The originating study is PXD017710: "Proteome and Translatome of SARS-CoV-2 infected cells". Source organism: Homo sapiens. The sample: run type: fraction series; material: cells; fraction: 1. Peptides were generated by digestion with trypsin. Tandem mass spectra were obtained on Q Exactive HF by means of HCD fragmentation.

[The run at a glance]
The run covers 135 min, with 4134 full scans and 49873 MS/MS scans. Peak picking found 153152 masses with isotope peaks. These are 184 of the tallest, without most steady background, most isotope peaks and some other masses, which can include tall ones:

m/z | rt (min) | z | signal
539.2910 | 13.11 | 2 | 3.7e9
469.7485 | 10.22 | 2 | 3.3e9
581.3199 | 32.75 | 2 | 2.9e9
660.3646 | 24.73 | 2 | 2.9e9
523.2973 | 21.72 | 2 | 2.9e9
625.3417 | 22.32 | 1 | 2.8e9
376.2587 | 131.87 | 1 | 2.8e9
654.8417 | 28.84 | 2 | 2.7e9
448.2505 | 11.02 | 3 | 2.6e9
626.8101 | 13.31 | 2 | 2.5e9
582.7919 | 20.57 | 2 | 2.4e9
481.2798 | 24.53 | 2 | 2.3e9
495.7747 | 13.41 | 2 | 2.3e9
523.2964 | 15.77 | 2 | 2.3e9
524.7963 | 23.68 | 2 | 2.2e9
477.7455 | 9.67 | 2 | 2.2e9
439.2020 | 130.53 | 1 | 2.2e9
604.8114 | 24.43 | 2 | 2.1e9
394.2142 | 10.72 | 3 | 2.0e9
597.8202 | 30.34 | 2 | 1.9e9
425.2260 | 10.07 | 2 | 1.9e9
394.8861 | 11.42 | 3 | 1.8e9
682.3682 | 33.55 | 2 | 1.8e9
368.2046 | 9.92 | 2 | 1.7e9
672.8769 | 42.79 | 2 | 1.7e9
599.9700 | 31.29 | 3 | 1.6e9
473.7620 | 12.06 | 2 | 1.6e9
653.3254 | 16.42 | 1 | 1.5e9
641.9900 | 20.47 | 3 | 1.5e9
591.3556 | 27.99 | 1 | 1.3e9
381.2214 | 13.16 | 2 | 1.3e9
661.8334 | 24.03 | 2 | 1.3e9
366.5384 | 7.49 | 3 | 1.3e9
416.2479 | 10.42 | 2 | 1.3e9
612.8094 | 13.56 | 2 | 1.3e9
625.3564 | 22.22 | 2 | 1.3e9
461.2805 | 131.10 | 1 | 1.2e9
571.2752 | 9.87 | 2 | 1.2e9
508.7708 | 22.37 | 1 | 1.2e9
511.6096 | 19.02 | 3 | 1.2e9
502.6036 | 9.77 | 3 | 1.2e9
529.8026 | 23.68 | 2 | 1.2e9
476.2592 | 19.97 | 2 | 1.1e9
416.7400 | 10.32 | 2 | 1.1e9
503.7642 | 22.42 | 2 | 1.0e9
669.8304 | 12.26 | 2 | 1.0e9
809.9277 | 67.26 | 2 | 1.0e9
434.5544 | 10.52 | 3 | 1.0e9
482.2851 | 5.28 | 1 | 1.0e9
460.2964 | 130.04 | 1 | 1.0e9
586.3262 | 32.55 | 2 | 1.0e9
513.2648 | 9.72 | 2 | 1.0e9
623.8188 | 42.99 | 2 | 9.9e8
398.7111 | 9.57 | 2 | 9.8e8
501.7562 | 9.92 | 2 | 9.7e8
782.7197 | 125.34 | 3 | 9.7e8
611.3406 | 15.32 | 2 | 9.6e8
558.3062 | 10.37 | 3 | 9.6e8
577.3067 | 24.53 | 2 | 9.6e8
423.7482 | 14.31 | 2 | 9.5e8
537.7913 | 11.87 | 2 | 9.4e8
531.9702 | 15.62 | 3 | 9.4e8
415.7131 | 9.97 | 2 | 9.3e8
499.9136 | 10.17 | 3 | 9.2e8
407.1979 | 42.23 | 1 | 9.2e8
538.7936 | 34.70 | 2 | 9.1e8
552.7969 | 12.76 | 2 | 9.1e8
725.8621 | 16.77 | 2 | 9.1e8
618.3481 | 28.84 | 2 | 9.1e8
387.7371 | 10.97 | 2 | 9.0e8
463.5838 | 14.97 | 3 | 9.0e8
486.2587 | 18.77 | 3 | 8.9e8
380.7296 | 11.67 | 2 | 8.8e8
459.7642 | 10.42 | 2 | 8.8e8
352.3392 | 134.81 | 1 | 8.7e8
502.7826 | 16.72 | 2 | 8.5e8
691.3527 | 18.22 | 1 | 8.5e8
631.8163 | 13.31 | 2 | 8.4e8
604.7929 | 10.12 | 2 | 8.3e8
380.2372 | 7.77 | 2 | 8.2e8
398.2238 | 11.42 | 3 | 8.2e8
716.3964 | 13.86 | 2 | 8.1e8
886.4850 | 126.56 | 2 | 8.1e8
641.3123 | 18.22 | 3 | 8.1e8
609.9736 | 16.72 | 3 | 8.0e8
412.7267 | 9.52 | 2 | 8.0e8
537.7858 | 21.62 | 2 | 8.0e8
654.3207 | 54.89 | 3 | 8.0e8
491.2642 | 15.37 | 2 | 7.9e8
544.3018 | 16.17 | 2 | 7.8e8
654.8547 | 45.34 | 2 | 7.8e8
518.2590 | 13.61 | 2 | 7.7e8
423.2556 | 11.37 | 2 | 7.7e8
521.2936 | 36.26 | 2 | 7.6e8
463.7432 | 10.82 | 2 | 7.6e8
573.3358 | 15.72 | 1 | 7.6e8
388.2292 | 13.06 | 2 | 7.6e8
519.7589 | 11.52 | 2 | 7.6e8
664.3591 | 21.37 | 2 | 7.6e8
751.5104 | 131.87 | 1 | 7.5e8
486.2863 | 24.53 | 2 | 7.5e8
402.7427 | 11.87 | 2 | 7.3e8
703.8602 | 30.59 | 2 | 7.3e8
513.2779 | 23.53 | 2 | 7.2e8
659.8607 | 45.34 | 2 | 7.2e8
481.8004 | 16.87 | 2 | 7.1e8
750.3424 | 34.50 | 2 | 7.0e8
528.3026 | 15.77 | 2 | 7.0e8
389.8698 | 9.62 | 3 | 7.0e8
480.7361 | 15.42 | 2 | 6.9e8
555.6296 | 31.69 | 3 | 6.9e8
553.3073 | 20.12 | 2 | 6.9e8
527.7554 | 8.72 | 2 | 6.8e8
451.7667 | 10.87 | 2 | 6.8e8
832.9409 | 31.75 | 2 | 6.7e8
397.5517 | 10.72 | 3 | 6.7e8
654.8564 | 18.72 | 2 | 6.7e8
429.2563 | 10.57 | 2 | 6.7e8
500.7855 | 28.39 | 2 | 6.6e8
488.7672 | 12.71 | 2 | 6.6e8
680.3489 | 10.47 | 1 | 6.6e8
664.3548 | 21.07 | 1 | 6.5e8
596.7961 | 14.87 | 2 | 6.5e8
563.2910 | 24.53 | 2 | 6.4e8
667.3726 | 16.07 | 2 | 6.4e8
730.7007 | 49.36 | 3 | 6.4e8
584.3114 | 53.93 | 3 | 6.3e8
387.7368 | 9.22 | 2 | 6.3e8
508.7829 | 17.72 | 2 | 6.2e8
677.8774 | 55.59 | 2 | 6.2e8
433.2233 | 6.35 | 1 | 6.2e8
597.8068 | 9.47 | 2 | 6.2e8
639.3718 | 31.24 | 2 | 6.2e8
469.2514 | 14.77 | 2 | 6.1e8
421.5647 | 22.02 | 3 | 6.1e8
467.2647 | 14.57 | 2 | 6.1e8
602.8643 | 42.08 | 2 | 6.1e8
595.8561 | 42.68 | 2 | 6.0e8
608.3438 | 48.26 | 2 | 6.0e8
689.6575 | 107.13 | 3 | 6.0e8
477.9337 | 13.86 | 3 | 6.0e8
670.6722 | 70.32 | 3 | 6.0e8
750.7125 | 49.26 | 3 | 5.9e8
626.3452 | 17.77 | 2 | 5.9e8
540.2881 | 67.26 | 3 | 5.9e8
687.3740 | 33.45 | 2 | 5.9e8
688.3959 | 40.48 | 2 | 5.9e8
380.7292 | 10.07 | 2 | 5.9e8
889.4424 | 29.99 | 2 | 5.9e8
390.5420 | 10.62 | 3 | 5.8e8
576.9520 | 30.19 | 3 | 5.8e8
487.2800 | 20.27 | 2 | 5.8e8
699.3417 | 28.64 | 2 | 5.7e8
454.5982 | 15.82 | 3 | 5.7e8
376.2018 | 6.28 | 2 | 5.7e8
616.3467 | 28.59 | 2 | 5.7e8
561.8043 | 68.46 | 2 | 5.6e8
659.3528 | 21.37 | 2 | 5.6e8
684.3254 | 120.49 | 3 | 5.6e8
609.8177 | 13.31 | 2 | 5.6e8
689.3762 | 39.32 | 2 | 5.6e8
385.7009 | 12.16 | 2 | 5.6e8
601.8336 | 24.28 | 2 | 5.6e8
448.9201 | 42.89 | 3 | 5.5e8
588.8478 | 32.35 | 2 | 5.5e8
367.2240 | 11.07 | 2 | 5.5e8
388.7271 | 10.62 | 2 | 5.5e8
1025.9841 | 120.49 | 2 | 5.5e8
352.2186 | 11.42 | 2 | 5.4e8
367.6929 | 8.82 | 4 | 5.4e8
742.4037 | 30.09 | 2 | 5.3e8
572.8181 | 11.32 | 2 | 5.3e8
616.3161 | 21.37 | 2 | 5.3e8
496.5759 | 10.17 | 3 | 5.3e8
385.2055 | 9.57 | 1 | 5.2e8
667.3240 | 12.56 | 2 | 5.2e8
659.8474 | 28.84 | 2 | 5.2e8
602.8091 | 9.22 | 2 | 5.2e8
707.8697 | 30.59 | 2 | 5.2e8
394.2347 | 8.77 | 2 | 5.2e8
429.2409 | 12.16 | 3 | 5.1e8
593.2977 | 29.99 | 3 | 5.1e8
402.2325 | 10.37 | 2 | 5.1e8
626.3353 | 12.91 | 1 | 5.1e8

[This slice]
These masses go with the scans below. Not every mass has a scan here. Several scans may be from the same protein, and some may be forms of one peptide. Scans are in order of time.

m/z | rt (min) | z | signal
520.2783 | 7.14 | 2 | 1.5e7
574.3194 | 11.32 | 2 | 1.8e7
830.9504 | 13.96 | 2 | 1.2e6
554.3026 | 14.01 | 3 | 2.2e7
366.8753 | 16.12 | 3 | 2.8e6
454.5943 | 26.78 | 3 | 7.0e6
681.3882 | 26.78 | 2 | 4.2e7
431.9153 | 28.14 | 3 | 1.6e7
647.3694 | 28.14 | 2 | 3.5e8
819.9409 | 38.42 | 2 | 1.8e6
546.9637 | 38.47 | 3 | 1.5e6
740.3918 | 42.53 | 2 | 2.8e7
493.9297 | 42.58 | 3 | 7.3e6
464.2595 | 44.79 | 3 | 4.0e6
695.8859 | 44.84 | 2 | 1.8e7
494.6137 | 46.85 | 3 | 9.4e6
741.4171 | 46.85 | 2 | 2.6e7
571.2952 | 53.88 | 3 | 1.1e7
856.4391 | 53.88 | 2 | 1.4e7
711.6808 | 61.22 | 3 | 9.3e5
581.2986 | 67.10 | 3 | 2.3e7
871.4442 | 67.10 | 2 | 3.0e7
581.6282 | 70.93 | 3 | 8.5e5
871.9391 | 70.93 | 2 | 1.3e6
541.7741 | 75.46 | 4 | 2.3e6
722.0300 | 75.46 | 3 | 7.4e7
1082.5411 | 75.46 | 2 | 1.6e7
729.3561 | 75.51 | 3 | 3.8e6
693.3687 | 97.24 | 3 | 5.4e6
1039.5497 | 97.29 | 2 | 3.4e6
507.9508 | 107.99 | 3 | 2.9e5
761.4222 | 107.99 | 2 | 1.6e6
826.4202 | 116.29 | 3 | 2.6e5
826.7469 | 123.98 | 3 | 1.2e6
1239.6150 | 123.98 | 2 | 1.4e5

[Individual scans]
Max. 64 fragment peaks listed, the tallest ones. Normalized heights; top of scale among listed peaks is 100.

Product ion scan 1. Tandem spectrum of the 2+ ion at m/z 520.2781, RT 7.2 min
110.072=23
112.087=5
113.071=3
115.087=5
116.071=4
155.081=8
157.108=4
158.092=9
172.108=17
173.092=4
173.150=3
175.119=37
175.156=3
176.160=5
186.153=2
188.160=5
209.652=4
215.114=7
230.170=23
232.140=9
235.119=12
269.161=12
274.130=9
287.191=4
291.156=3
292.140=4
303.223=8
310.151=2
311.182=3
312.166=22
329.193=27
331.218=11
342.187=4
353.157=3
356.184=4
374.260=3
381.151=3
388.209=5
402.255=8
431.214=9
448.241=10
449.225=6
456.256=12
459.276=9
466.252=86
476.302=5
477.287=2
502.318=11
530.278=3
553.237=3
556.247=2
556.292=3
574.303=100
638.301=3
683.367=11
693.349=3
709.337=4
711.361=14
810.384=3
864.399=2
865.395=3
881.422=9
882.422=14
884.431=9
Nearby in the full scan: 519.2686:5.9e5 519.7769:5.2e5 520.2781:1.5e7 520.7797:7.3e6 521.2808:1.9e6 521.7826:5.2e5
Candidates:
  [+229.1629]-TAGDHPGR	0.99
From: Glutamine--fructose-6-phosphate aminotransferase [isomerizing] 1 (GFPT1, Q06210)
Labelled peaks: y1 +R 175.12; y2 +G 232.14; y3 +P 329.19; y4 +H 466.25; y6 +GD 638.30; y7 +A 709.34; b1 +[+229.1629]-T 331.22; b2 +A 402.26; b3 +G 459.28; b4 +D 574.30; b5 +H 711.36; b5^2 356.18; y1-18 157.11; y1-17 158.09; y2-17 215.11; y3-18 311.18; y3-17 312.17; y4-18 448.24; y4-17 449.23; b4-18 556.29; b5-18 693.35; a1 303.22; a2 374.26; a5 683.37; internal PG 155.08; internal HP 235.12; internal HPG 292.14; internal AGDH 381.15; imm H 110.07; imm R-17 112.09; tag ion 230.17

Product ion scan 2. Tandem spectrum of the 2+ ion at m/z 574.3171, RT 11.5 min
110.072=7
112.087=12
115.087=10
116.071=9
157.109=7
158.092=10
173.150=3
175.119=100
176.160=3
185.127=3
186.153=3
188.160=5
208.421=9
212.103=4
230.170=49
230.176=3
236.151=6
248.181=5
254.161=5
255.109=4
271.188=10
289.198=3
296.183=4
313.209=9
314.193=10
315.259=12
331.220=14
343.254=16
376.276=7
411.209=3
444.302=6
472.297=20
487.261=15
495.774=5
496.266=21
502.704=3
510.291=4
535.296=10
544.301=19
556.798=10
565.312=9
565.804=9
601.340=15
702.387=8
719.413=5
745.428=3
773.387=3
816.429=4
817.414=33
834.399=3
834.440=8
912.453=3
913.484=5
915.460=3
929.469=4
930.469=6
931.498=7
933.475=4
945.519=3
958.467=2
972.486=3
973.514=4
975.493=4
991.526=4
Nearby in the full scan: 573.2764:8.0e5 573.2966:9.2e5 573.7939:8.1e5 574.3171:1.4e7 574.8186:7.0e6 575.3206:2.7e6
Candidates:
  [+229.1629]-LEETDRR	0.99
From: Glutamine--tRNA ligase (QARS1, P47897)
Labelled peaks: y1 +R 175.12; y2 +R 331.22; b1 +[+229.1629]-L 343.25; b2 +E 472.30; b3 +E 601.34; b4 +T 702.39; b5 +D 817.41; b6 +R 973.51; b6^2 487.26; y1-18 157.11; y1-17 158.09; y2-18 313.21; y2-17 314.19; a1 315.26; a2 444.30; a6 945.52; p-18^2 565.31; p-17^2 565.80; imm R-17 112.09; tag ion 230.17

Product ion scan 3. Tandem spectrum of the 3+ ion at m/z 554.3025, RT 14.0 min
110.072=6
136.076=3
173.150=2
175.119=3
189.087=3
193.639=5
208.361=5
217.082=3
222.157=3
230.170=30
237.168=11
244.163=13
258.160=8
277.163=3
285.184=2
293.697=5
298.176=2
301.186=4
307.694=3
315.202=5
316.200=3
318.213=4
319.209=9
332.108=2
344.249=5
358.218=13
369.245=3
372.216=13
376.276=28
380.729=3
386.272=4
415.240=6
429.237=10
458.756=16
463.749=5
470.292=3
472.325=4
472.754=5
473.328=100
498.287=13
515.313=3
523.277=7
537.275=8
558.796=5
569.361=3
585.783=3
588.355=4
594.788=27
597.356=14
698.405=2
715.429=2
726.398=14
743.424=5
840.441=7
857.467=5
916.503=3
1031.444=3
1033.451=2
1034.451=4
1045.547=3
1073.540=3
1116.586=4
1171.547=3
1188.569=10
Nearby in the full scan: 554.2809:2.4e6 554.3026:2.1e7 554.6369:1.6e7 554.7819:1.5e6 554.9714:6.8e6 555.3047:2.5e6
Candidates:
  [+229.1629]-REVENSEDPK[+229.1629]	0.99
From: Vinculin (VCL, P18206)
Labelled peaks: y1 +K[+229.1629] 376.28; y2 +P 473.33; y2^2 237.17; y3 +D 588.36; b1 +[+229.1629]-R 386.27; b1^2 193.64; b2 +E 515.31; b2^2 258.16; b3^2 +V 307.69; b4 +E 743.42; b4^2 372.22; b5 +N 857.47; b5^2 429.24; b6^2 +S 472.75; b7 +E 1073.54; b7^2 537.28; b8 +D 1188.57; b8^2 594.79; b2-17 498.29; b3-17 597.36; b4-17 726.40; b5-17 840.44; b6-18^2 463.75; b8-17 1171.55; b8-18^2 585.78; a4 715.43; a7 1045.55; internal SE-28 189.09; internal SE 217.08; internal SED 332.11; tag ion 230.17

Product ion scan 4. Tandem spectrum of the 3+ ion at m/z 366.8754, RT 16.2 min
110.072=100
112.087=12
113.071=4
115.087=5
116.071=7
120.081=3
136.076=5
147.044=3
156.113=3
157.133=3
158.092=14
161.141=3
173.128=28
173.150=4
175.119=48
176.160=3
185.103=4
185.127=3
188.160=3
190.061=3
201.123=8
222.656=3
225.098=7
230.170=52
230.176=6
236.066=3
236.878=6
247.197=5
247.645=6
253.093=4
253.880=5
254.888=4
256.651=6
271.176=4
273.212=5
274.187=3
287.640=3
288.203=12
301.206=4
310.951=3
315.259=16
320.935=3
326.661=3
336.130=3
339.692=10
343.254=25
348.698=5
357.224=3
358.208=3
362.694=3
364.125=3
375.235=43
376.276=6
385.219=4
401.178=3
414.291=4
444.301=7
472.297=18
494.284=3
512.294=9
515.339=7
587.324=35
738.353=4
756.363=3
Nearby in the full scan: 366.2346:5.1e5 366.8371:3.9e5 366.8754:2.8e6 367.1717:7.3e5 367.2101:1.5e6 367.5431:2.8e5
Candidates:
  [+229.1629]-IEDHSIR	0.90
  [+229.1629]-LEDHSIR	0.10
From: Phosphoinositide 3-kinase regulatory subunit 4 (PIK3R4, Q99570) (or a close relative)
Labelled peaks (best match): y1 +R 175.12; y2 +I 288.20; y3 +S 375.24; y4 +H 512.29; y4^2 256.65; y6 +ED 756.36; b1 +[+229.1629]-I 343.25; b2 +E 472.30; b3 +D 587.32; b4^2 +H 362.69; y1-17 158.09; y2-17 271.18; y3-18 357.22; y3-17 358.21; y4-18 494.28; y4-18^2 247.65; y6-18 738.35; a1 315.26; a2 444.30; internal SI-28 173.13; internal SI 201.12; internal HS 225.10; internal DH 253.09; imm H 110.07; imm R-17 112.09; tag ion 230.17

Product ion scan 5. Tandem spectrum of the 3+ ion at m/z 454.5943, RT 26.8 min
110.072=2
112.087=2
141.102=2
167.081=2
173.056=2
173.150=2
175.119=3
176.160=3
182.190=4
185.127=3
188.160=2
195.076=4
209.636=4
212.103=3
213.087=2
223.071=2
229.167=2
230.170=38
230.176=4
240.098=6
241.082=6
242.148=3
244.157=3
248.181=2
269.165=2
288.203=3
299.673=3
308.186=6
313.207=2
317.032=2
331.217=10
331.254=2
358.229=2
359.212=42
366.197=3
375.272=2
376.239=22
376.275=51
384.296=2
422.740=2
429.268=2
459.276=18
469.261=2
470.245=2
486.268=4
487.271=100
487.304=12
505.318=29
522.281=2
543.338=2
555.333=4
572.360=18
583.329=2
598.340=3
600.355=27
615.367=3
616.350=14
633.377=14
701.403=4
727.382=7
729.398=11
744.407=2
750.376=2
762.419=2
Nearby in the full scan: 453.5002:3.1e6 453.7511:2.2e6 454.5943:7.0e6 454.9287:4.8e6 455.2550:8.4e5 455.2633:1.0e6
Candidates:
  [+229.1629]-EQLEQEK[+229.1629]	0.98
From: Eukaryotic translation initiation factor 4 gamma 2 (EIF4G2, P78344)
Labelled peaks: y1 +K[+229.1629] 376.28; y2 +E 505.32; y3 +Q 633.38; y4 +E 762.42; b1 +[+229.1629]-E 359.21; b2 +Q 487.27; b3 +L 600.36; b4 +E 729.40; y2-18 487.30; y2-18^2 244.16; y3-18 615.37; y3-17 616.35; y3-18^2 308.19; y4-18 744.41; b2-18 469.26; b2-17 470.25; b3-17 583.33; a1 331.22; a2 459.28; a3 572.36; a4 701.40; internal QL 242.15; tag ion 230.17

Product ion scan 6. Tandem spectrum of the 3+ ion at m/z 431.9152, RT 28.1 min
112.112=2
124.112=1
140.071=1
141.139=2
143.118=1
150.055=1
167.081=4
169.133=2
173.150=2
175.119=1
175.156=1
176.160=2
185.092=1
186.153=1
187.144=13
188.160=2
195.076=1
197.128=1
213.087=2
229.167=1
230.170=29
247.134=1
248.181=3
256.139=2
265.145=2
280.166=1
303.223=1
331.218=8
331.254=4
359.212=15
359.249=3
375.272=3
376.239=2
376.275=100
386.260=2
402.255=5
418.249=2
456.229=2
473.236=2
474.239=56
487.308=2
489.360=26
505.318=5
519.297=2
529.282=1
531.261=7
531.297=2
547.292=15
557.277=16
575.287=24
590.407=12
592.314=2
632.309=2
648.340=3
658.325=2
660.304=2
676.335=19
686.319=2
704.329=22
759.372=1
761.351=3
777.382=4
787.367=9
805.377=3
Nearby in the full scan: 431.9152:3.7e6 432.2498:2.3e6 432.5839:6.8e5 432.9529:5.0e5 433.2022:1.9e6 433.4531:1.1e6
Candidates:
  [+229.1629]-EDTETIK[+229.1629]	0.95
From: Glutamine--fructose-6-phosphate aminotransferase [isomerizing] 1 (GFPT1, Q06210) (or a close relative)
Labelled peaks: y1 +K[+229.1629] 376.28; y2 +I 489.36; y3 +T 590.41; b1 +[+229.1629]-E 359.21; b2 +D 474.24; b3 +T 575.29; b4 +E 704.33; b5 +T 805.38; y1-17 359.25; b2-18 456.23; b3-18 557.28; b4-18 686.32; b5-18 787.37; a1 331.22; a3 547.29; a4 676.34; a5 777.38; tag ion 230.17

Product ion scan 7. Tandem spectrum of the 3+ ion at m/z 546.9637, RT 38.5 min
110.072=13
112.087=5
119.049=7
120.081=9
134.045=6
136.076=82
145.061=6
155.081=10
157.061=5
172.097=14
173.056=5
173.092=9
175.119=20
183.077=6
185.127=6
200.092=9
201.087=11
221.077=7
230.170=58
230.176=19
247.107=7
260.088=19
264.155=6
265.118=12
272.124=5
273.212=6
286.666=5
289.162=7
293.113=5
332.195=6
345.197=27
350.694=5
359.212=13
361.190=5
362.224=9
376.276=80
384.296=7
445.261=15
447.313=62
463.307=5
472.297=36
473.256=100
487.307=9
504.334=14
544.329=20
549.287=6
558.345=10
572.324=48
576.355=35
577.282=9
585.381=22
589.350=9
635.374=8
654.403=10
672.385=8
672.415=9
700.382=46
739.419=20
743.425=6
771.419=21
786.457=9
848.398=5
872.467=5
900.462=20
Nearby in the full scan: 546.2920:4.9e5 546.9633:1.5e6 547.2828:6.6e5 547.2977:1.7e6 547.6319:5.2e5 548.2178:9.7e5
Candidates:
  [+229.1629]-DQVQAEYEAK[+229.1629]	0.99
From: Sorting nexin-30 (SNX30, Q5VWJ9)
Labelled peaks: y1 +K[+229.1629] 376.28; y2 +A 447.31; y3 +E 576.36; y4 +Y 739.42; b1 +[+229.1629]-D 345.20; b2 +Q 473.26; b3 +V 572.32; b4 +Q 700.38; b5 +A 771.42; b6 +E 900.46; y3-18 558.35; a2 445.26; a3 544.33; a4 672.39; a5 743.43; a6 872.47; internal AE-28 173.09; internal AE-18 183.08; internal AE 201.09; internal EY-28 265.12; internal EY 293.11; imm Y 136.08; tag ion 230.17

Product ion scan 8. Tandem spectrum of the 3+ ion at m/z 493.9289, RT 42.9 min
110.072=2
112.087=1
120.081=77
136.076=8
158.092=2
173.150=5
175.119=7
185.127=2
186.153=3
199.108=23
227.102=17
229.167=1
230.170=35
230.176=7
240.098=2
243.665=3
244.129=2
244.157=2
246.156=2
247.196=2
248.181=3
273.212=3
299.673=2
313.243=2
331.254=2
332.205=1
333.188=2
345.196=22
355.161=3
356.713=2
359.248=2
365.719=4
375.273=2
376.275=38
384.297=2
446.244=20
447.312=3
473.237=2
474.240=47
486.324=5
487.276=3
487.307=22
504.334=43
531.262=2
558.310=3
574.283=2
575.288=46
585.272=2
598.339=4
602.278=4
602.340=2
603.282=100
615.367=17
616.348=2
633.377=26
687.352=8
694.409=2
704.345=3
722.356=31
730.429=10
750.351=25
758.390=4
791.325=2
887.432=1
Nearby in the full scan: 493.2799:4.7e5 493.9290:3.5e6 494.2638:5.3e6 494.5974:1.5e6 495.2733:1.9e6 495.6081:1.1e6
Candidates:
  [+229.1629]-DEEFPEQK[+229.1629]	0.99
From: Vinculin (VCL, P18206)
Labelled peaks: y1 +K[+229.1629] 376.28; y2 +Q 504.33; y3 +E 633.38; y4 +P 730.43; y4^2 365.72; b1 +[+229.1629]-D 345.20; b2 +E 474.24; b3 +E 603.28; b4 +F 750.35; y1-17 359.25; y2-18 486.32; y2-17 487.31; y2-17^2 244.16; y3-18 615.37; y3-17 616.35; y4-18^2 356.71; b3-18 585.27; a2 446.24; a3 575.29; a4 722.36; internal PE-28 199.11; internal PE 227.10; internal PEQ 355.16; imm F 120.08; tag ion 230.17

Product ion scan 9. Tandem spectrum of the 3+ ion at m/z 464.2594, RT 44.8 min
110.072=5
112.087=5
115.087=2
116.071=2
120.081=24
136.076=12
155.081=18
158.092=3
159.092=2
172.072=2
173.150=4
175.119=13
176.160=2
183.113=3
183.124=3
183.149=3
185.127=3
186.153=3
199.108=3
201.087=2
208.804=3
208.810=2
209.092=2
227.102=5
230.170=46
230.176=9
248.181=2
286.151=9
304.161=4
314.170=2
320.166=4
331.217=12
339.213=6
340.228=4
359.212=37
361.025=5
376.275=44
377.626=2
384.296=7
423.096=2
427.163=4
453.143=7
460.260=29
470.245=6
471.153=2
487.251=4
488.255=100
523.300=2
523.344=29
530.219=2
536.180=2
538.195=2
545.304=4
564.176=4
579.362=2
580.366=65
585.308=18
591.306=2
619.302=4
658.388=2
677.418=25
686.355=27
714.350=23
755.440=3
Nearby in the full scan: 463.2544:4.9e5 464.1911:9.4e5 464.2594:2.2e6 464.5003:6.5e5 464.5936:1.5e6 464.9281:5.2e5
Candidates:
  [+229.1629]-EEPEPGFK[+229.1629]	0.99
From: Glutamine--tRNA ligase (QARS1, P47897)
Labelled peaks: y1 +K[+229.1629] 376.28; y2 +F 523.34; y3 +G 580.37; y4 +P 677.42; y4^2 339.21; b1 +[+229.1629]-E 359.21; b2 +E 488.26; b3 +P 585.31; b4 +E 714.35; b2-18 470.25; a1 331.22; a2 460.26; a4 686.36; internal PG 155.08; internal EP-28 199.11; internal EP-18 209.09; internal EP 227.10; imm F 120.08; tag ion 230.17

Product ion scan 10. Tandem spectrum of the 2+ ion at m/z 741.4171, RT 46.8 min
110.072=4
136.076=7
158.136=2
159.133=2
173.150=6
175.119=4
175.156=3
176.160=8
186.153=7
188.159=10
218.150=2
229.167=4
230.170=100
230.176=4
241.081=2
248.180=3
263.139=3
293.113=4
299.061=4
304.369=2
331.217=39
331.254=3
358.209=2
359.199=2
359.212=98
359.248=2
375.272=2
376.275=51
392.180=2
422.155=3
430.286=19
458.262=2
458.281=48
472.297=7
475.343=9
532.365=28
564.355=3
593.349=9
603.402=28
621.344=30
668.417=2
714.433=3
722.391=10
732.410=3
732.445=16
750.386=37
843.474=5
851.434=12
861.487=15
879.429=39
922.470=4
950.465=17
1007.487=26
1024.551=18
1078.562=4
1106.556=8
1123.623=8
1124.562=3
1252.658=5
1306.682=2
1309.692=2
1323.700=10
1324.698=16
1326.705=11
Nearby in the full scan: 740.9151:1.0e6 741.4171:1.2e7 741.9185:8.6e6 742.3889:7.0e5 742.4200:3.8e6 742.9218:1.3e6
Candidates:
  [+229.1629]-EVYEEAGVK[+229.1629]	0.99
From: Diphosphoinositol polyphosphate phosphohydrolase 2 (NUDT4, Q9NZJ9) (or a close relative)
Labelled peaks: y1 +K[+229.1629] 376.28; y2 +V 475.34; y3 +G 532.37; y4 +A 603.40; y5 +E 732.45; y6 +E 861.49; y7 +Y 1024.55; y8 +V 1123.62; b1 +[+229.1629]-E 359.21; b2 +V 458.28; b3 +Y 621.34; b4 +E 750.39; b5 +E 879.43; b6 +A 950.47; b7 +G 1007.49; b8 +V 1106.56; y1-17 359.25; y5-18 714.43; y5-17^2 358.21; y6-18 843.47; a1 331.22; a2 430.29; a3 593.35; a4 722.39; a5 851.43; a6 922.47; a8 1078.56; p-18^2 732.41; internal VY 263.14; internal YE 293.11; internal VYE 392.18; internal YEE 422.16; imm Y 136.08; tag ion 230.17

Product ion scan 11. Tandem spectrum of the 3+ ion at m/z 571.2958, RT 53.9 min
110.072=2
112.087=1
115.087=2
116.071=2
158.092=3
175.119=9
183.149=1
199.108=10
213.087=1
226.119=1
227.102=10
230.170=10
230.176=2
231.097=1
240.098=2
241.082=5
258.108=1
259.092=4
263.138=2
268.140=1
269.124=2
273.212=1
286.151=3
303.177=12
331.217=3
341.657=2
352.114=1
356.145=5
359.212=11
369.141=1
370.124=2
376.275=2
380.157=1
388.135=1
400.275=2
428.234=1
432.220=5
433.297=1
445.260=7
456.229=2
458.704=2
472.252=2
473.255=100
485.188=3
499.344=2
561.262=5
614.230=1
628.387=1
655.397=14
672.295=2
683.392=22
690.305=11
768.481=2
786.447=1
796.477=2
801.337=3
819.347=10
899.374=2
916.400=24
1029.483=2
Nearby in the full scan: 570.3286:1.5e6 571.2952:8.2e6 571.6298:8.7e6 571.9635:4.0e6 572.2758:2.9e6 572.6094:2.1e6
Candidates:
  [+229.1629]-ENPLLPEEEEQR	0.99
From: Eukaryotic translation initiation factor 4 gamma 2 (EIF4G2, P78344)
Labelled peaks: y1 +R 175.12; y2 +Q 303.18; y3 +E 432.22; y4 +E 561.26; y5 +E 690.31; y6 +E 819.35; y7 +P 916.40; y7^2 458.70; y8 +L 1029.48; b1 +[+229.1629]-E 359.21; b2 +N 473.26; b4 +PL 683.39; b5 +L 796.48; y1-17 158.09; y2-17 286.15; y5-18 672.30; y6-18 801.34; y7-17 899.37; b2-17 456.23; a1 331.22; a2 445.26; a4 655.40; a5 768.48; internal PE-28 199.11; internal PE 227.10; internal EE-28 231.10; internal EQ-18 240.10; internal EE-18 241.08; internal EQ 258.11; internal EE 259.09; internal PEE 356.15; internal EEE-18 370.12; internal EEE 388.14; internal PEEE 485.19; internal PEEEE 614.23; imm R-17 112.09; tag ion 230.17

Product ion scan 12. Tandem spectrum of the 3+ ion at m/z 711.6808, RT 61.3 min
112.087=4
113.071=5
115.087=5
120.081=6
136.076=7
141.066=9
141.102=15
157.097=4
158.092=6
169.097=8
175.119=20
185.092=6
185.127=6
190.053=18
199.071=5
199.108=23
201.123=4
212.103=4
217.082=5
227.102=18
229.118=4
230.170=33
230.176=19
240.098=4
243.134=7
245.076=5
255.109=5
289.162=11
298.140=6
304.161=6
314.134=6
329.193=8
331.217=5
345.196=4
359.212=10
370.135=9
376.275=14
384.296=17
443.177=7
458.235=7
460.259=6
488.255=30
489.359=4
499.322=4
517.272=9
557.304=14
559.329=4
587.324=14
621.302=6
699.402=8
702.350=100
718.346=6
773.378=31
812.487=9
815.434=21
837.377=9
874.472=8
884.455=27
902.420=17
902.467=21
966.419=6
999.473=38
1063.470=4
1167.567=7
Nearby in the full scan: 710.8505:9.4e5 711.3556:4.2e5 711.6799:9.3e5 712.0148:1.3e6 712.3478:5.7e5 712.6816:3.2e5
Candidates:
  [+229.1629]-EEVDLSPAPESEVEAM[+15.9949]R	0.99
From: Protein AAR2 homolog (AAR2, Q9Y312)
Labelled peaks: y1 +R 175.12; y5 621.30; y7 +SE 837.38; y8 +E 966.42; y9 +P 1063.47; b1 +[+229.1629]-E 359.21; b2 +E 488.26; b3 +V 587.32; b4 +D 702.35; b5 +L 815.43; b6 +S 902.47; y1-17 158.09; y3-64 329.19; y4-64 458.24; y5-64 557.30; y7-64 773.38; y8-64 902.42; y9-64 999.47; y11-64 1167.57; b6-18 884.46; a1 331.22; a2 460.26; a3 559.33; a6 874.47; internal APE 298.14; internal PES 314.13; internal PESE 443.18; imm R-17 112.09; tag ion 230.17

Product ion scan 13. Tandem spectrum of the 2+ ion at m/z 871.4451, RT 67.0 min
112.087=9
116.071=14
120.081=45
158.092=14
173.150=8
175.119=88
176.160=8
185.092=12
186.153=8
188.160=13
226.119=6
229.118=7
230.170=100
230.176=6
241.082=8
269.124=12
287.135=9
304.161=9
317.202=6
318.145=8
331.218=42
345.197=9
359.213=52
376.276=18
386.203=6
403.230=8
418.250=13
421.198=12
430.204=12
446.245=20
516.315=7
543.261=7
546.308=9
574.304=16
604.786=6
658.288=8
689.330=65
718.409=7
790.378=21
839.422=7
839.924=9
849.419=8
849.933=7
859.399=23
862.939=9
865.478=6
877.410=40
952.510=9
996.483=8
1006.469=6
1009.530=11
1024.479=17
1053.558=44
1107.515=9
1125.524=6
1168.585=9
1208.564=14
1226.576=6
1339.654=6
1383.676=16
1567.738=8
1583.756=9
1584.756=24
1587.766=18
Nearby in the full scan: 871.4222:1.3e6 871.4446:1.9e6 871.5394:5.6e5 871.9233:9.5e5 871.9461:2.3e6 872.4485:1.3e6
Candidates:
  [+229.1629]-ESQDTSFTTLVER	0.99
From: Glutamine--fructose-6-phosphate aminotransferase [isomerizing] 1 (GFPT1, Q06210)
Labelled peaks: y1 +R 175.12; y2 +E 304.16; y3 +V 403.23; y4 +L 516.32; y6 +TT 718.41; y7 +F 865.48; y8 +S 952.51; y9 +T 1053.56; y10 +D 1168.59; y12 +SQ 1383.68; b1 +[+229.1629]-E 359.21; b2 +S 446.25; b3 +Q 574.30; b4 +D 689.33; b5 +T 790.38; b6 +S 877.41; b7 +F 1024.48; b8 +T 1125.52; b9 +T 1226.58; b10 +L 1339.65; y1-17 158.09; y2-17 287.14; y3-17 386.20; b6-18 859.40; b7-18 1006.47; b8-18 1107.52; b9-18 1208.56; a1 331.22; a2 418.25; a3 546.31; a6 849.42; a7 996.48; internal VE 229.12; imm R-17 112.09; imm F 120.08; tag ion 230.17

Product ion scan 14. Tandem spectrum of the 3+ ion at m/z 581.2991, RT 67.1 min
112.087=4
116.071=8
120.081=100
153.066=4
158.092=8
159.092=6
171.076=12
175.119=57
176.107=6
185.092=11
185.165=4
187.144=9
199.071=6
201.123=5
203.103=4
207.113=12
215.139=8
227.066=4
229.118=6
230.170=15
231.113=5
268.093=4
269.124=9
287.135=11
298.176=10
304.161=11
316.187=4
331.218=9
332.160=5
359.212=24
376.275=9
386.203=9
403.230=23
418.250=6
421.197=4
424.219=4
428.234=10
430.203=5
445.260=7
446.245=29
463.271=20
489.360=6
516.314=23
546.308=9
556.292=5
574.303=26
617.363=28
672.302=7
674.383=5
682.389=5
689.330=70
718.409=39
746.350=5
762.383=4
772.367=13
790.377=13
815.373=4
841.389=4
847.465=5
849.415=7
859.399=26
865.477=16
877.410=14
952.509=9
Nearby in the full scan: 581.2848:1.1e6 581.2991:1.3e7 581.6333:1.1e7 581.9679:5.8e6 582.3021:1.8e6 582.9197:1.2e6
Same neutral mass as scan 13, in a different charge state and at about the same time. Recurring here: scan 13's b6, y1, y2, y3, y4, y6, y7 and y8.
Candidates:
  [+229.1629]-ESQDTSFTTLVER	0.99
From: Glutamine--fructose-6-phosphate aminotransferase [isomerizing] 1 (GFPT1, Q06210)
Labelled peaks: y1 +R 175.12; y2 +E 304.16; y3 +V 403.23; y4 +L 516.31; y5 +T 617.36; y6 +T 718.41; y7 +F 865.48; y8 +S 952.51; b1 +[+229.1629]-E 359.21; b2 +S 446.25; b3 +Q 574.30; b4 +D 689.33; b5 +T 790.38; b6 +S 877.41; y1-17 158.09; y2-17 287.14; y3-17 386.20; y7-18 847.47; b2-18 428.23; b3-18 556.29; b4-17 672.30; b5-18 772.37; b6-18 859.40; a1 331.22; a2 418.25; a3 546.31; a5 762.38; a6 849.42; internal TT-18 185.09; internal TL-28 187.14; internal VE-28 201.12; internal TT 203.10; internal TL 215.14; internal VE 229.12; internal TTL-18 298.18; internal TTL 316.19; imm R-17 112.09; imm F 120.08; tag ion 230.17

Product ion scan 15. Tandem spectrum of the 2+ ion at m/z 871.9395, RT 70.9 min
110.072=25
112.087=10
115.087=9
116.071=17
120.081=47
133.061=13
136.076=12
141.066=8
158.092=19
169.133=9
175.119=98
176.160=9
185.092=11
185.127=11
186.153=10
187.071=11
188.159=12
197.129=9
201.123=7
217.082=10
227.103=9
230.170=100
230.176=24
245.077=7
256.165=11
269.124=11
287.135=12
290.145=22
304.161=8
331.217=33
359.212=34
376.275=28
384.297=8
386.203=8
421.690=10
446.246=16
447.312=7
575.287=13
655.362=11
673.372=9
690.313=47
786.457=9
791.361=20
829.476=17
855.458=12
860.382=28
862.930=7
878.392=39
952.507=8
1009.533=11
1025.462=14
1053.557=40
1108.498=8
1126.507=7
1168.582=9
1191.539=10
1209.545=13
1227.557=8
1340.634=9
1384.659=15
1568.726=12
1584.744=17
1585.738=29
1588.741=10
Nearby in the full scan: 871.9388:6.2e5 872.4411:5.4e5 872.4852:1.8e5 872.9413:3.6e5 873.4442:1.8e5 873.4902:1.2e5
Compared with scan 13, the neutral mass is about 0.99 Da heavier. Shared peaks include scan 13's b1, b2, y1, y2, y8, y9 and y10. Shifted by that mass: that scan's b3 to 575.29, b4 to 690.31, b5 to 791.36, b6 to 878.39, b7 to 1025.46.
Candidates:
  [+229.1629]-ESQ[+0.9840]DTSFTTLVER	0.99
From: Glutamine--fructose-6-phosphate aminotransferase [isomerizing] 1 (GFPT1, Q06210)
Labelled peaks: y1 +R 175.12; y2 +E 304.16; y8 952.51; y9 +T 1053.56; y10 +D 1168.58; y12 +SQ[+0.9840] 1384.66; b1 +[+229.1629]-E 359.21; b2 +S 446.25; b3 +Q[+0.9840] 575.29; b4 +D 690.31; b5 +T 791.36; b6 +S 878.39; b7 +F 1025.46; b8 +T 1126.51; b9 +T 1227.56; b10 +L 1340.63; y1-17 158.09; y2-17 287.14; y3-17 386.20; b6-18 860.38; b8-18 1108.50; b9-18 1209.55; a1 331.22; p-18^2 862.93; internal SQ[+0.9840] 217.08; internal Q[+0.9840]D 245.08; imm R-17 112.09; imm F 120.08; tag ion 230.17

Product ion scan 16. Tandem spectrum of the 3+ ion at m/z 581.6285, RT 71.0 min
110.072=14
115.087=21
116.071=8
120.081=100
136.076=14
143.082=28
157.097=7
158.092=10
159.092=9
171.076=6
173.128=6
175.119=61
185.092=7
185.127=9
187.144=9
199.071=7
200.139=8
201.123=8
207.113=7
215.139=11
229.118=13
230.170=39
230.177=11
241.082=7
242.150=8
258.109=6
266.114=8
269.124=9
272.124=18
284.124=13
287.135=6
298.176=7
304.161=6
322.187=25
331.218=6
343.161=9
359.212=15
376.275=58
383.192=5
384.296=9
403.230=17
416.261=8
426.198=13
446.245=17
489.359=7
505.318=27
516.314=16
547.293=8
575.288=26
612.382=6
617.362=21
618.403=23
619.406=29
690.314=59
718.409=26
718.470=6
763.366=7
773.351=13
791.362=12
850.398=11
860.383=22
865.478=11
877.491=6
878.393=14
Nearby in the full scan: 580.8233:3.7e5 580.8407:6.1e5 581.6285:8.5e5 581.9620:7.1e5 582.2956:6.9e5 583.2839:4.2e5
The same neutral mass as scan 15, in a different charge state and at about the same time. Recurring here: that scan's b1, b2, b3, b4, b5, b6, y1 and y2.
Candidates:
  [+229.1629]-ESQ[+0.9840]DTSFTTLVER	0.99
From: Glutamine--fructose-6-phosphate aminotransferase [isomerizing] 1 (GFPT1, Q06210)
Labelled peaks: y1 +R 175.12; y2 +E 304.16; y3 +V 403.23; y4 +L 516.31; y5 +T 617.36; y6 +T 718.41; y7 +F 865.48; b1 +[+229.1629]-E 359.21; b2 +S 446.25; b3 +Q[+0.9840] 575.29; b4 +D 690.31; b5 +T 791.36; b6 +S 878.39; y1-17 158.09; y2-17 287.14; b5-18 773.35; b6-18 860.38; a1 331.22; a3 547.29; a5 763.37; a6 850.40; internal TL-28 187.14; internal VE-28 201.12; internal TL 215.14; internal VE 229.12; imm F 120.08; tag ion 230.17

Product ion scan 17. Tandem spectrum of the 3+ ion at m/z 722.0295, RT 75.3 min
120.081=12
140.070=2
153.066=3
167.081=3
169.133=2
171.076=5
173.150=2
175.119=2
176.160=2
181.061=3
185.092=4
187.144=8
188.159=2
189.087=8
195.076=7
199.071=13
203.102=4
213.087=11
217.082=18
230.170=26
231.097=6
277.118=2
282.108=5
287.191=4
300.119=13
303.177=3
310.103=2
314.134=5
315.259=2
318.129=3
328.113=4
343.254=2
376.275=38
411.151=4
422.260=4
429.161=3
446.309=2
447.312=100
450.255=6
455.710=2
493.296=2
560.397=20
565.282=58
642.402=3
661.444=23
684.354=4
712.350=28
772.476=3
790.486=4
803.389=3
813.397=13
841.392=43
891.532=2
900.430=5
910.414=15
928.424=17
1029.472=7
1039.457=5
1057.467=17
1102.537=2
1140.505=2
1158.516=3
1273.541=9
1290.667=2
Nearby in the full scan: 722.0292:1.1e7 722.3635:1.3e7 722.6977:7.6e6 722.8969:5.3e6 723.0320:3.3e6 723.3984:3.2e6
Candidates:
  [+229.1629]-GYDFESETDTETIAK[+229.1629]	0.99
From: Glutamine--fructose-6-phosphate aminotransferase [isomerizing] 1 (GFPT1, Q06210)
Labelled peaks: y1 +K[+229.1629] 376.28; y2 +A 447.31; y3 +I 560.40; y4 +T 661.44; y5 +E 790.49; y6 +T 891.53; b1 +[+229.1629]-G 287.19; b2 +Y 450.26; b3 +D 565.28; b4 +F 712.35; b5 +E 841.39; b6 +S 928.42; b7 +E 1057.47; b8 +T 1158.52; b9 +D 1273.54; y5-18 772.48; b6-18 910.41; b7-18 1039.46; b8-18 1140.51; a2 422.26; a4 684.35; a5 813.40; a6 900.43; a7 1029.47; internal ES-28 189.09; internal ES-18 199.07; internal ET-28 203.10; internal ET-18 213.09; internal ES 217.08; internal ET 231.10; internal FE 277.12; internal SET-18 300.12; internal SET 318.13; imm F 120.08; tag ion 230.17

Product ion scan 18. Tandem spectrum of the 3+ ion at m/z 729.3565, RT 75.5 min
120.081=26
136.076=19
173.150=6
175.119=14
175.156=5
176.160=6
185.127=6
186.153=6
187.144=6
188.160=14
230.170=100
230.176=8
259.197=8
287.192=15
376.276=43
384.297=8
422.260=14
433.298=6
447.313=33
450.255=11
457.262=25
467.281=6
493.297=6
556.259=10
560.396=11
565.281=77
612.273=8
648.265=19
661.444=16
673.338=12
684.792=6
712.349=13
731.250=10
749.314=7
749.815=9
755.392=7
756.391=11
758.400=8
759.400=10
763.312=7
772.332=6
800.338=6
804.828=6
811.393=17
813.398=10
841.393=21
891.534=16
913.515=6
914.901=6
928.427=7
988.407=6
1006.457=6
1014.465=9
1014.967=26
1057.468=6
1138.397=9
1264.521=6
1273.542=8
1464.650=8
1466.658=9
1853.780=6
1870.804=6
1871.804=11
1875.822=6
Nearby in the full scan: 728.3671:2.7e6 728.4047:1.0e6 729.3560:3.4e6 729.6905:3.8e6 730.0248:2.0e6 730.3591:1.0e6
Candidates: no confident match

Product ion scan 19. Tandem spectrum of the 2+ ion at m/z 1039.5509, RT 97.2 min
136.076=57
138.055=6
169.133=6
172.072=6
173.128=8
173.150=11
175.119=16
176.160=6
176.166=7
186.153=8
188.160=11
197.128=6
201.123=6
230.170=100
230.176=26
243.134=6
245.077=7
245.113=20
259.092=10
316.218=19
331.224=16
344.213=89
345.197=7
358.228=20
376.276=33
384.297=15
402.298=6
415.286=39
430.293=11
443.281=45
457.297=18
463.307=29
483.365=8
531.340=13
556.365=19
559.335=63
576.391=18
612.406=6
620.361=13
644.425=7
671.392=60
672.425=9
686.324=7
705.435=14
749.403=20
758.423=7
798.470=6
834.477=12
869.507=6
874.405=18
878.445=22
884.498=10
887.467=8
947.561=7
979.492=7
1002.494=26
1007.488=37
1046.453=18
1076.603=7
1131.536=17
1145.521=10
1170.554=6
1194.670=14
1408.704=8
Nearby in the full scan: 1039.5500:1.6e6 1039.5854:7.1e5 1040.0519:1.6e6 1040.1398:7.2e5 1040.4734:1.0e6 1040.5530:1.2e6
Candidates:
  [+229.1629]-NVLDSEDEIEELSK[+229.1629]	0.99
From: Chitinase domain-containing protein 1 (CHID1, Q9BWS9)
Labelled peaks: y1 +K[+229.1629] 376.28; y2 +S 463.31; y3 +L 576.39; y4 +E 705.44; y5 +E 834.48; y6 +I 947.56; y7 +E 1076.60; b1 +[+229.1629]-N 344.21; b2 +V 443.28; b3 +L 556.37; b4 +D 671.39; b5 +S 758.42; b6 +E 887.47; b7 +D 1002.49; b8 +E 1131.54; a1 316.22; a2 415.29; tag ion 230.17

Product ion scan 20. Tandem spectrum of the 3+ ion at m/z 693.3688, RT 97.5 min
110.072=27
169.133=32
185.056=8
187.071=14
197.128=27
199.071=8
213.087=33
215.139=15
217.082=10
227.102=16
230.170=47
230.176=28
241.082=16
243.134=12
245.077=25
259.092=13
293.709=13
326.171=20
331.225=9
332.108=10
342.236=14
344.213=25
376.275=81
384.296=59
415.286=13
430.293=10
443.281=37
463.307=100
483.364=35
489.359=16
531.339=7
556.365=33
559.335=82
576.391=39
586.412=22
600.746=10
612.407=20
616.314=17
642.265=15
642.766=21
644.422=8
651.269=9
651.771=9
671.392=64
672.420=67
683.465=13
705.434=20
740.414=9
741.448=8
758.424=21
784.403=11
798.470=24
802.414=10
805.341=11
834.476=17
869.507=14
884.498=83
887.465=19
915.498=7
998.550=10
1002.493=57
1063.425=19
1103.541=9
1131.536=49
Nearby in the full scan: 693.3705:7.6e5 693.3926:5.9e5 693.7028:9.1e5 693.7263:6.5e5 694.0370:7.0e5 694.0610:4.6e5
The same neutral mass as scan 19, in a different charge state and at about the same time. Shared peaks include that scan's b6, b7, b8, y1, y2, y3, y4 and y5.
Candidates:
  [+229.1629]-NVLDSEDEIEELSK[+229.1629]	0.99
From: Chitinase domain-containing protein 1 (CHID1, Q9BWS9)
Labelled peaks: y1 +K[+229.1629] 376.28; y2 +S 463.31; y3 +L 576.39; y4 +E 705.43; y5 +E 834.48; b1 +[+229.1629]-N 344.21; b2 +V 443.28; b3 +L 556.37; b4 +D 671.39; b5 +S 758.42; b6 +E 887.47; b7 +D 1002.49; b8 +E 1131.54; b5-18 740.41; a2 415.29; a8 1103.54; internal DSE 332.11; tag ion 230.17

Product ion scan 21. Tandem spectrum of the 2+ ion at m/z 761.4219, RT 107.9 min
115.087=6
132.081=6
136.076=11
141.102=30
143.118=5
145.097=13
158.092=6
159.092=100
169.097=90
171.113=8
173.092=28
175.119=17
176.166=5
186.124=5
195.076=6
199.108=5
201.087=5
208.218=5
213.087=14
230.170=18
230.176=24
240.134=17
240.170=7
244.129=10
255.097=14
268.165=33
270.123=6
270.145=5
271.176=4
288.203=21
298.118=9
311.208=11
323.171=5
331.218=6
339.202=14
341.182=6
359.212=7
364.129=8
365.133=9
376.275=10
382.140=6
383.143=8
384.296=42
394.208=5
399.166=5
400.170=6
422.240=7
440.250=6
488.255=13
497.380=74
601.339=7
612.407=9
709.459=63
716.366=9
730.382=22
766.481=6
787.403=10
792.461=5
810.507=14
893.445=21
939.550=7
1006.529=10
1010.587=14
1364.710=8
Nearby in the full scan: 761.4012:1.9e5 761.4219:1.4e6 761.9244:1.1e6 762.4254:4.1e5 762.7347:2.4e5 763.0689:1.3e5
Candidates:
  [+229.1629]-EEIEYLVELR	0.99
From: Sorting nexin-30 (SNX30, Q5VWJ9)
Labelled peaks: y1 +R 175.12; y2 +L 288.20; y6 792.46; b1 +[+229.1629]-E 359.21; b2 +E 488.26; b3 +I 601.34; b4 +E 730.38; b5 +Y 893.45; b6 +L 1006.53; y1-17 158.09; y2-17 271.18; a1 331.22; imm Y 136.08; tag ion 230.17

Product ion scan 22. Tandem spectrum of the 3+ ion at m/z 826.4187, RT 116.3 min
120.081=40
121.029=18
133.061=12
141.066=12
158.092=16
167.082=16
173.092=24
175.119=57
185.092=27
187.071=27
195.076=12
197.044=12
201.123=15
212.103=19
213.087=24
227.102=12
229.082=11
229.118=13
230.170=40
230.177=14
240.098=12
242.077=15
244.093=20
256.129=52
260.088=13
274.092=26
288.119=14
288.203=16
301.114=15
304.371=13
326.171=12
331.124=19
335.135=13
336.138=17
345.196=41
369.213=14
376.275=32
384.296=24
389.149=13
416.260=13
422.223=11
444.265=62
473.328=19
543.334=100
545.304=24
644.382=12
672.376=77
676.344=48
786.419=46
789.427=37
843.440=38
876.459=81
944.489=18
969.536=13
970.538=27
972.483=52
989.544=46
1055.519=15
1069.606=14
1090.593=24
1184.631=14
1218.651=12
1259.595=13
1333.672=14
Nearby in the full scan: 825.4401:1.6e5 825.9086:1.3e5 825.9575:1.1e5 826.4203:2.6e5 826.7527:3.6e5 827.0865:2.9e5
Candidates:
  [+229.1629]-DVVENGETADQTLSLMEQLR	0.99
From: Glutamine--tRNA ligase (QARS1, P47897)
Labelled peaks: y1 +R 175.12; y2 +L 288.20; y3 +Q 416.26; y4 +E 545.30; y5 +M 676.34; y6 +L 789.43; y7 +S 876.46; y8 +L 989.54; y9 +T 1090.59; y10 +Q 1218.65; y11 +D 1333.67; b1 +[+229.1629]-D 345.20; b2 +V 444.27; b3 +V 543.33; b4 +E 672.38; b5 +N 786.42; b6 +G 843.44; b7 +E 972.48; b10 +TAD 1259.60; y1-17 158.09; b8-18 1055.52; a4 644.38; a7 944.49; internal TA 173.09; internal GE 187.07; internal LS 201.12; internal VE 229.12; internal EN 244.09; internal GET 288.12; internal ENG 301.11; internal MEQ 389.15; tag ion 230.17

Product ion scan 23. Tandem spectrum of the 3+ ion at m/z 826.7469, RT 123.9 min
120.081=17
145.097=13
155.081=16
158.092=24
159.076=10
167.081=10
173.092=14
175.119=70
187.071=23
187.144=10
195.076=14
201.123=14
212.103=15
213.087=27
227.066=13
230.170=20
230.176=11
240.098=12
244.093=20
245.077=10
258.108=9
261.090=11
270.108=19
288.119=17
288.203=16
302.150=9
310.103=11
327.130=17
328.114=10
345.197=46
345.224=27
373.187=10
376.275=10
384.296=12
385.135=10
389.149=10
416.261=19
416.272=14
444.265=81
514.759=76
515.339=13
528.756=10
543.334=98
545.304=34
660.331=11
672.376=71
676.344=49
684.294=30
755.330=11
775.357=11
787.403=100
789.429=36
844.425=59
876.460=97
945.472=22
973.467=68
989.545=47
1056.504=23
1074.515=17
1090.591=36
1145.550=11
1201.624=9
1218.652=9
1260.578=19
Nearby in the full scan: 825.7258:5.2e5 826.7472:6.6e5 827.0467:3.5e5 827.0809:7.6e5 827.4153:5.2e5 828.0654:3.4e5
Against scan 22, this peptide measures about 0.98 Da heavier. The peaks in common include scan 22's y3, y4, y5, y6, y7, y8, y9 and y10. Shifted by that mass: scan 22's b5 to 787.40, b6 to 844.43, b7 to 973.47, b10 to 1260.58.
Candidates:
  [+229.1629]-DVVEN[+0.9840]GETADQTLSLMEQLR	0.99
From: Glutamine--tRNA ligase (QARS1, P47897)
Labelled peaks: y1 +R 175.12; y2 +L 288.20; y3 +Q 416.26; y4 +E 545.30; y5 +M 676.34; y6 +L 789.43; y7 +S 876.46; y8 +L 989.55; y9 +T 1090.59; y10 +Q 1218.65; b1 +[+229.1629]-D 345.20; b2 +V 444.27; b3 +V 543.33; b4 +E 672.38; b5 +N[+0.9840] 787.40; b6 +G 844.43; b7 +E 973.47; b8 +T 1074.52; b9 +A 1145.55; b10 +D 1260.58; y1-17 158.09; y10-17 1201.62; b8-18 1056.50; a2 416.27; a3 515.34; a7 945.47; internal TA-28 145.10; internal TA-18 155.08; internal GE-28 159.08; internal TA 173.09; internal GE 187.07; internal LS 201.12; internal EN[+0.9840]-18 227.07; internal EQ-18 240.10; internal DQ 244.09; internal EN[+0.9840] 245.08; internal EQ 258.11; internal ME 261.09; internal GET-18 270.11; internal GET 288.12; internal MEQ 389.15; tag ion 230.17

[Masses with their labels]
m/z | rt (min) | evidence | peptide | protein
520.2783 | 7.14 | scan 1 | [+229.1629]-TAGDHPGR | GFPT1
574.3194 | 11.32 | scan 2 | [+229.1629]-LEETDRR | QARS1
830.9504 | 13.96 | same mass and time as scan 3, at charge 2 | [+229.1629]-REVENSEDPK[+229.1629] | VCL
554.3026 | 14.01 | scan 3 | [+229.1629]-REVENSEDPK[+229.1629] | VCL
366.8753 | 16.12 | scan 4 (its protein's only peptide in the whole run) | [+229.1629]-IEDHSIR | PIK3R4 (or a close relative) (rests on one peptide)
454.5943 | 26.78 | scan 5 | [+229.1629]-EQLEQEK[+229.1629] | EIF4G2
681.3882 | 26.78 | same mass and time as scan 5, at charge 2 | [+229.1629]-EQLEQEK[+229.1629] | EIF4G2
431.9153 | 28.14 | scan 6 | [+229.1629]-EDTETIK[+229.1629] | GFPT1 (or a close relative)
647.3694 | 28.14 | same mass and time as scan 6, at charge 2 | [+229.1629]-EDTETIK[+229.1629] | GFPT1 (or a close relative)
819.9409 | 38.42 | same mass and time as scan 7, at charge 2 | [+229.1629]-DQVQAEYEAK[+229.1629] | SNX30
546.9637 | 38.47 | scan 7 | [+229.1629]-DQVQAEYEAK[+229.1629] | SNX30
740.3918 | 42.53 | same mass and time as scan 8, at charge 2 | [+229.1629]-DEEFPEQK[+229.1629] | VCL
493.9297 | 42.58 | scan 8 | [+229.1629]-DEEFPEQK[+229.1629] | VCL
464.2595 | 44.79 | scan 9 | [+229.1629]-EEPEPGFK[+229.1629] | QARS1
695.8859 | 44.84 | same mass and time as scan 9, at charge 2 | [+229.1629]-EEPEPGFK[+229.1629] | QARS1
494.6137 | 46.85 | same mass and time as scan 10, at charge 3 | [+229.1629]-EVYEEAGVK[+229.1629] | NUDT4 (or a close relative)
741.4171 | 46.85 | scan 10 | [+229.1629]-EVYEEAGVK[+229.1629] | NUDT4 (or a close relative)
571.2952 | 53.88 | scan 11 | [+229.1629]-ENPLLPEEEEQR | EIF4G2
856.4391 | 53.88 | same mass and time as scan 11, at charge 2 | [+229.1629]-ENPLLPEEEEQR | EIF4G2
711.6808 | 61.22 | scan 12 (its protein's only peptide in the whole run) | [+229.1629]-EEVDLSPAPESEVEAM[+15.9949]R | AAR2 (rests on one peptide)
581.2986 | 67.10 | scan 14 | [+229.1629]-ESQDTSFTTLVER | GFPT1
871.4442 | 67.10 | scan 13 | [+229.1629]-ESQDTSFTTLVER | GFPT1
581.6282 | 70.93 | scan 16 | [+229.1629]-ESQ[+0.9840]DTSFTTLVER | GFPT1
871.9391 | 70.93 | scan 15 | [+229.1629]-ESQ[+0.9840]DTSFTTLVER | GFPT1
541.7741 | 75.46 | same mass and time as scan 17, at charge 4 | [+229.1629]-GYDFESETDTETIAK[+229.1629] | GFPT1
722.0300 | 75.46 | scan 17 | [+229.1629]-GYDFESETDTETIAK[+229.1629] | GFPT1
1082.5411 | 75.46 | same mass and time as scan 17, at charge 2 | [+229.1629]-GYDFESETDTETIAK[+229.1629] | GFPT1
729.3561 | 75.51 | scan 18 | unlabelled | -
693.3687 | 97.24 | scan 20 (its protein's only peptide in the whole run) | [+229.1629]-NVLDSEDEIEELSK[+229.1629] | CHID1 (rests on one peptide)
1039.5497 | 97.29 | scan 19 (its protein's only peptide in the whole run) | [+229.1629]-NVLDSEDEIEELSK[+229.1629] | CHID1 (rests on one peptide)
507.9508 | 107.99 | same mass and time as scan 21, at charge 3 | [+229.1629]-EEIEYLVELR | SNX30
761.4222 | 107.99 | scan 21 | [+229.1629]-EEIEYLVELR | SNX30
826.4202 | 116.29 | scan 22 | [+229.1629]-DVVENGETADQTLSLMEQLR | QARS1
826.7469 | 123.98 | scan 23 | [+229.1629]-DVVEN[+0.9840]GETADQTLSLMEQLR | QARS1
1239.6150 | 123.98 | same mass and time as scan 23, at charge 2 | [+229.1629]-DVVEN[+0.9840]GETADQTLSLMEQLR | QARS1

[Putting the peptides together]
- Scans 1, 6, 13, 14, 15, 16 and 17: 4 peptides of Glutamine--fructose-6-phosphate aminotransferase [isomerizing] 1 (GFPT1, Q06210). These scans cover residues 140-154, 164-176, 315-322 and 641-647 of its 699 residues. 1 of the peptides could also come from a close relative.
- Scans 2, 9, 22 and 23: 3 peptides of Glutamine--tRNA ligase (QARS1, P47897). These scans cover residues 196-202, 206-225 and 621-628 of its 775 residues.
- Scans 3 and 8: 2 peptides of Vinculin (VCL, P18206). These scans cover residues 769-778 and 882-889 of its 1134 residues.
- Scans 5 and 11: 2 peptides of Eukaryotic translation initiation factor 4 gamma 2 (EIF4G2, P78344). These scans cover residues 189-200 and 800-806 of its 907 residues.
- Scans 7 and 21: 2 peptides of Sorting nexin-30 (SNX30, Q5VWJ9). These scans cover residues 269-278 and 345-354 of its 437 residues.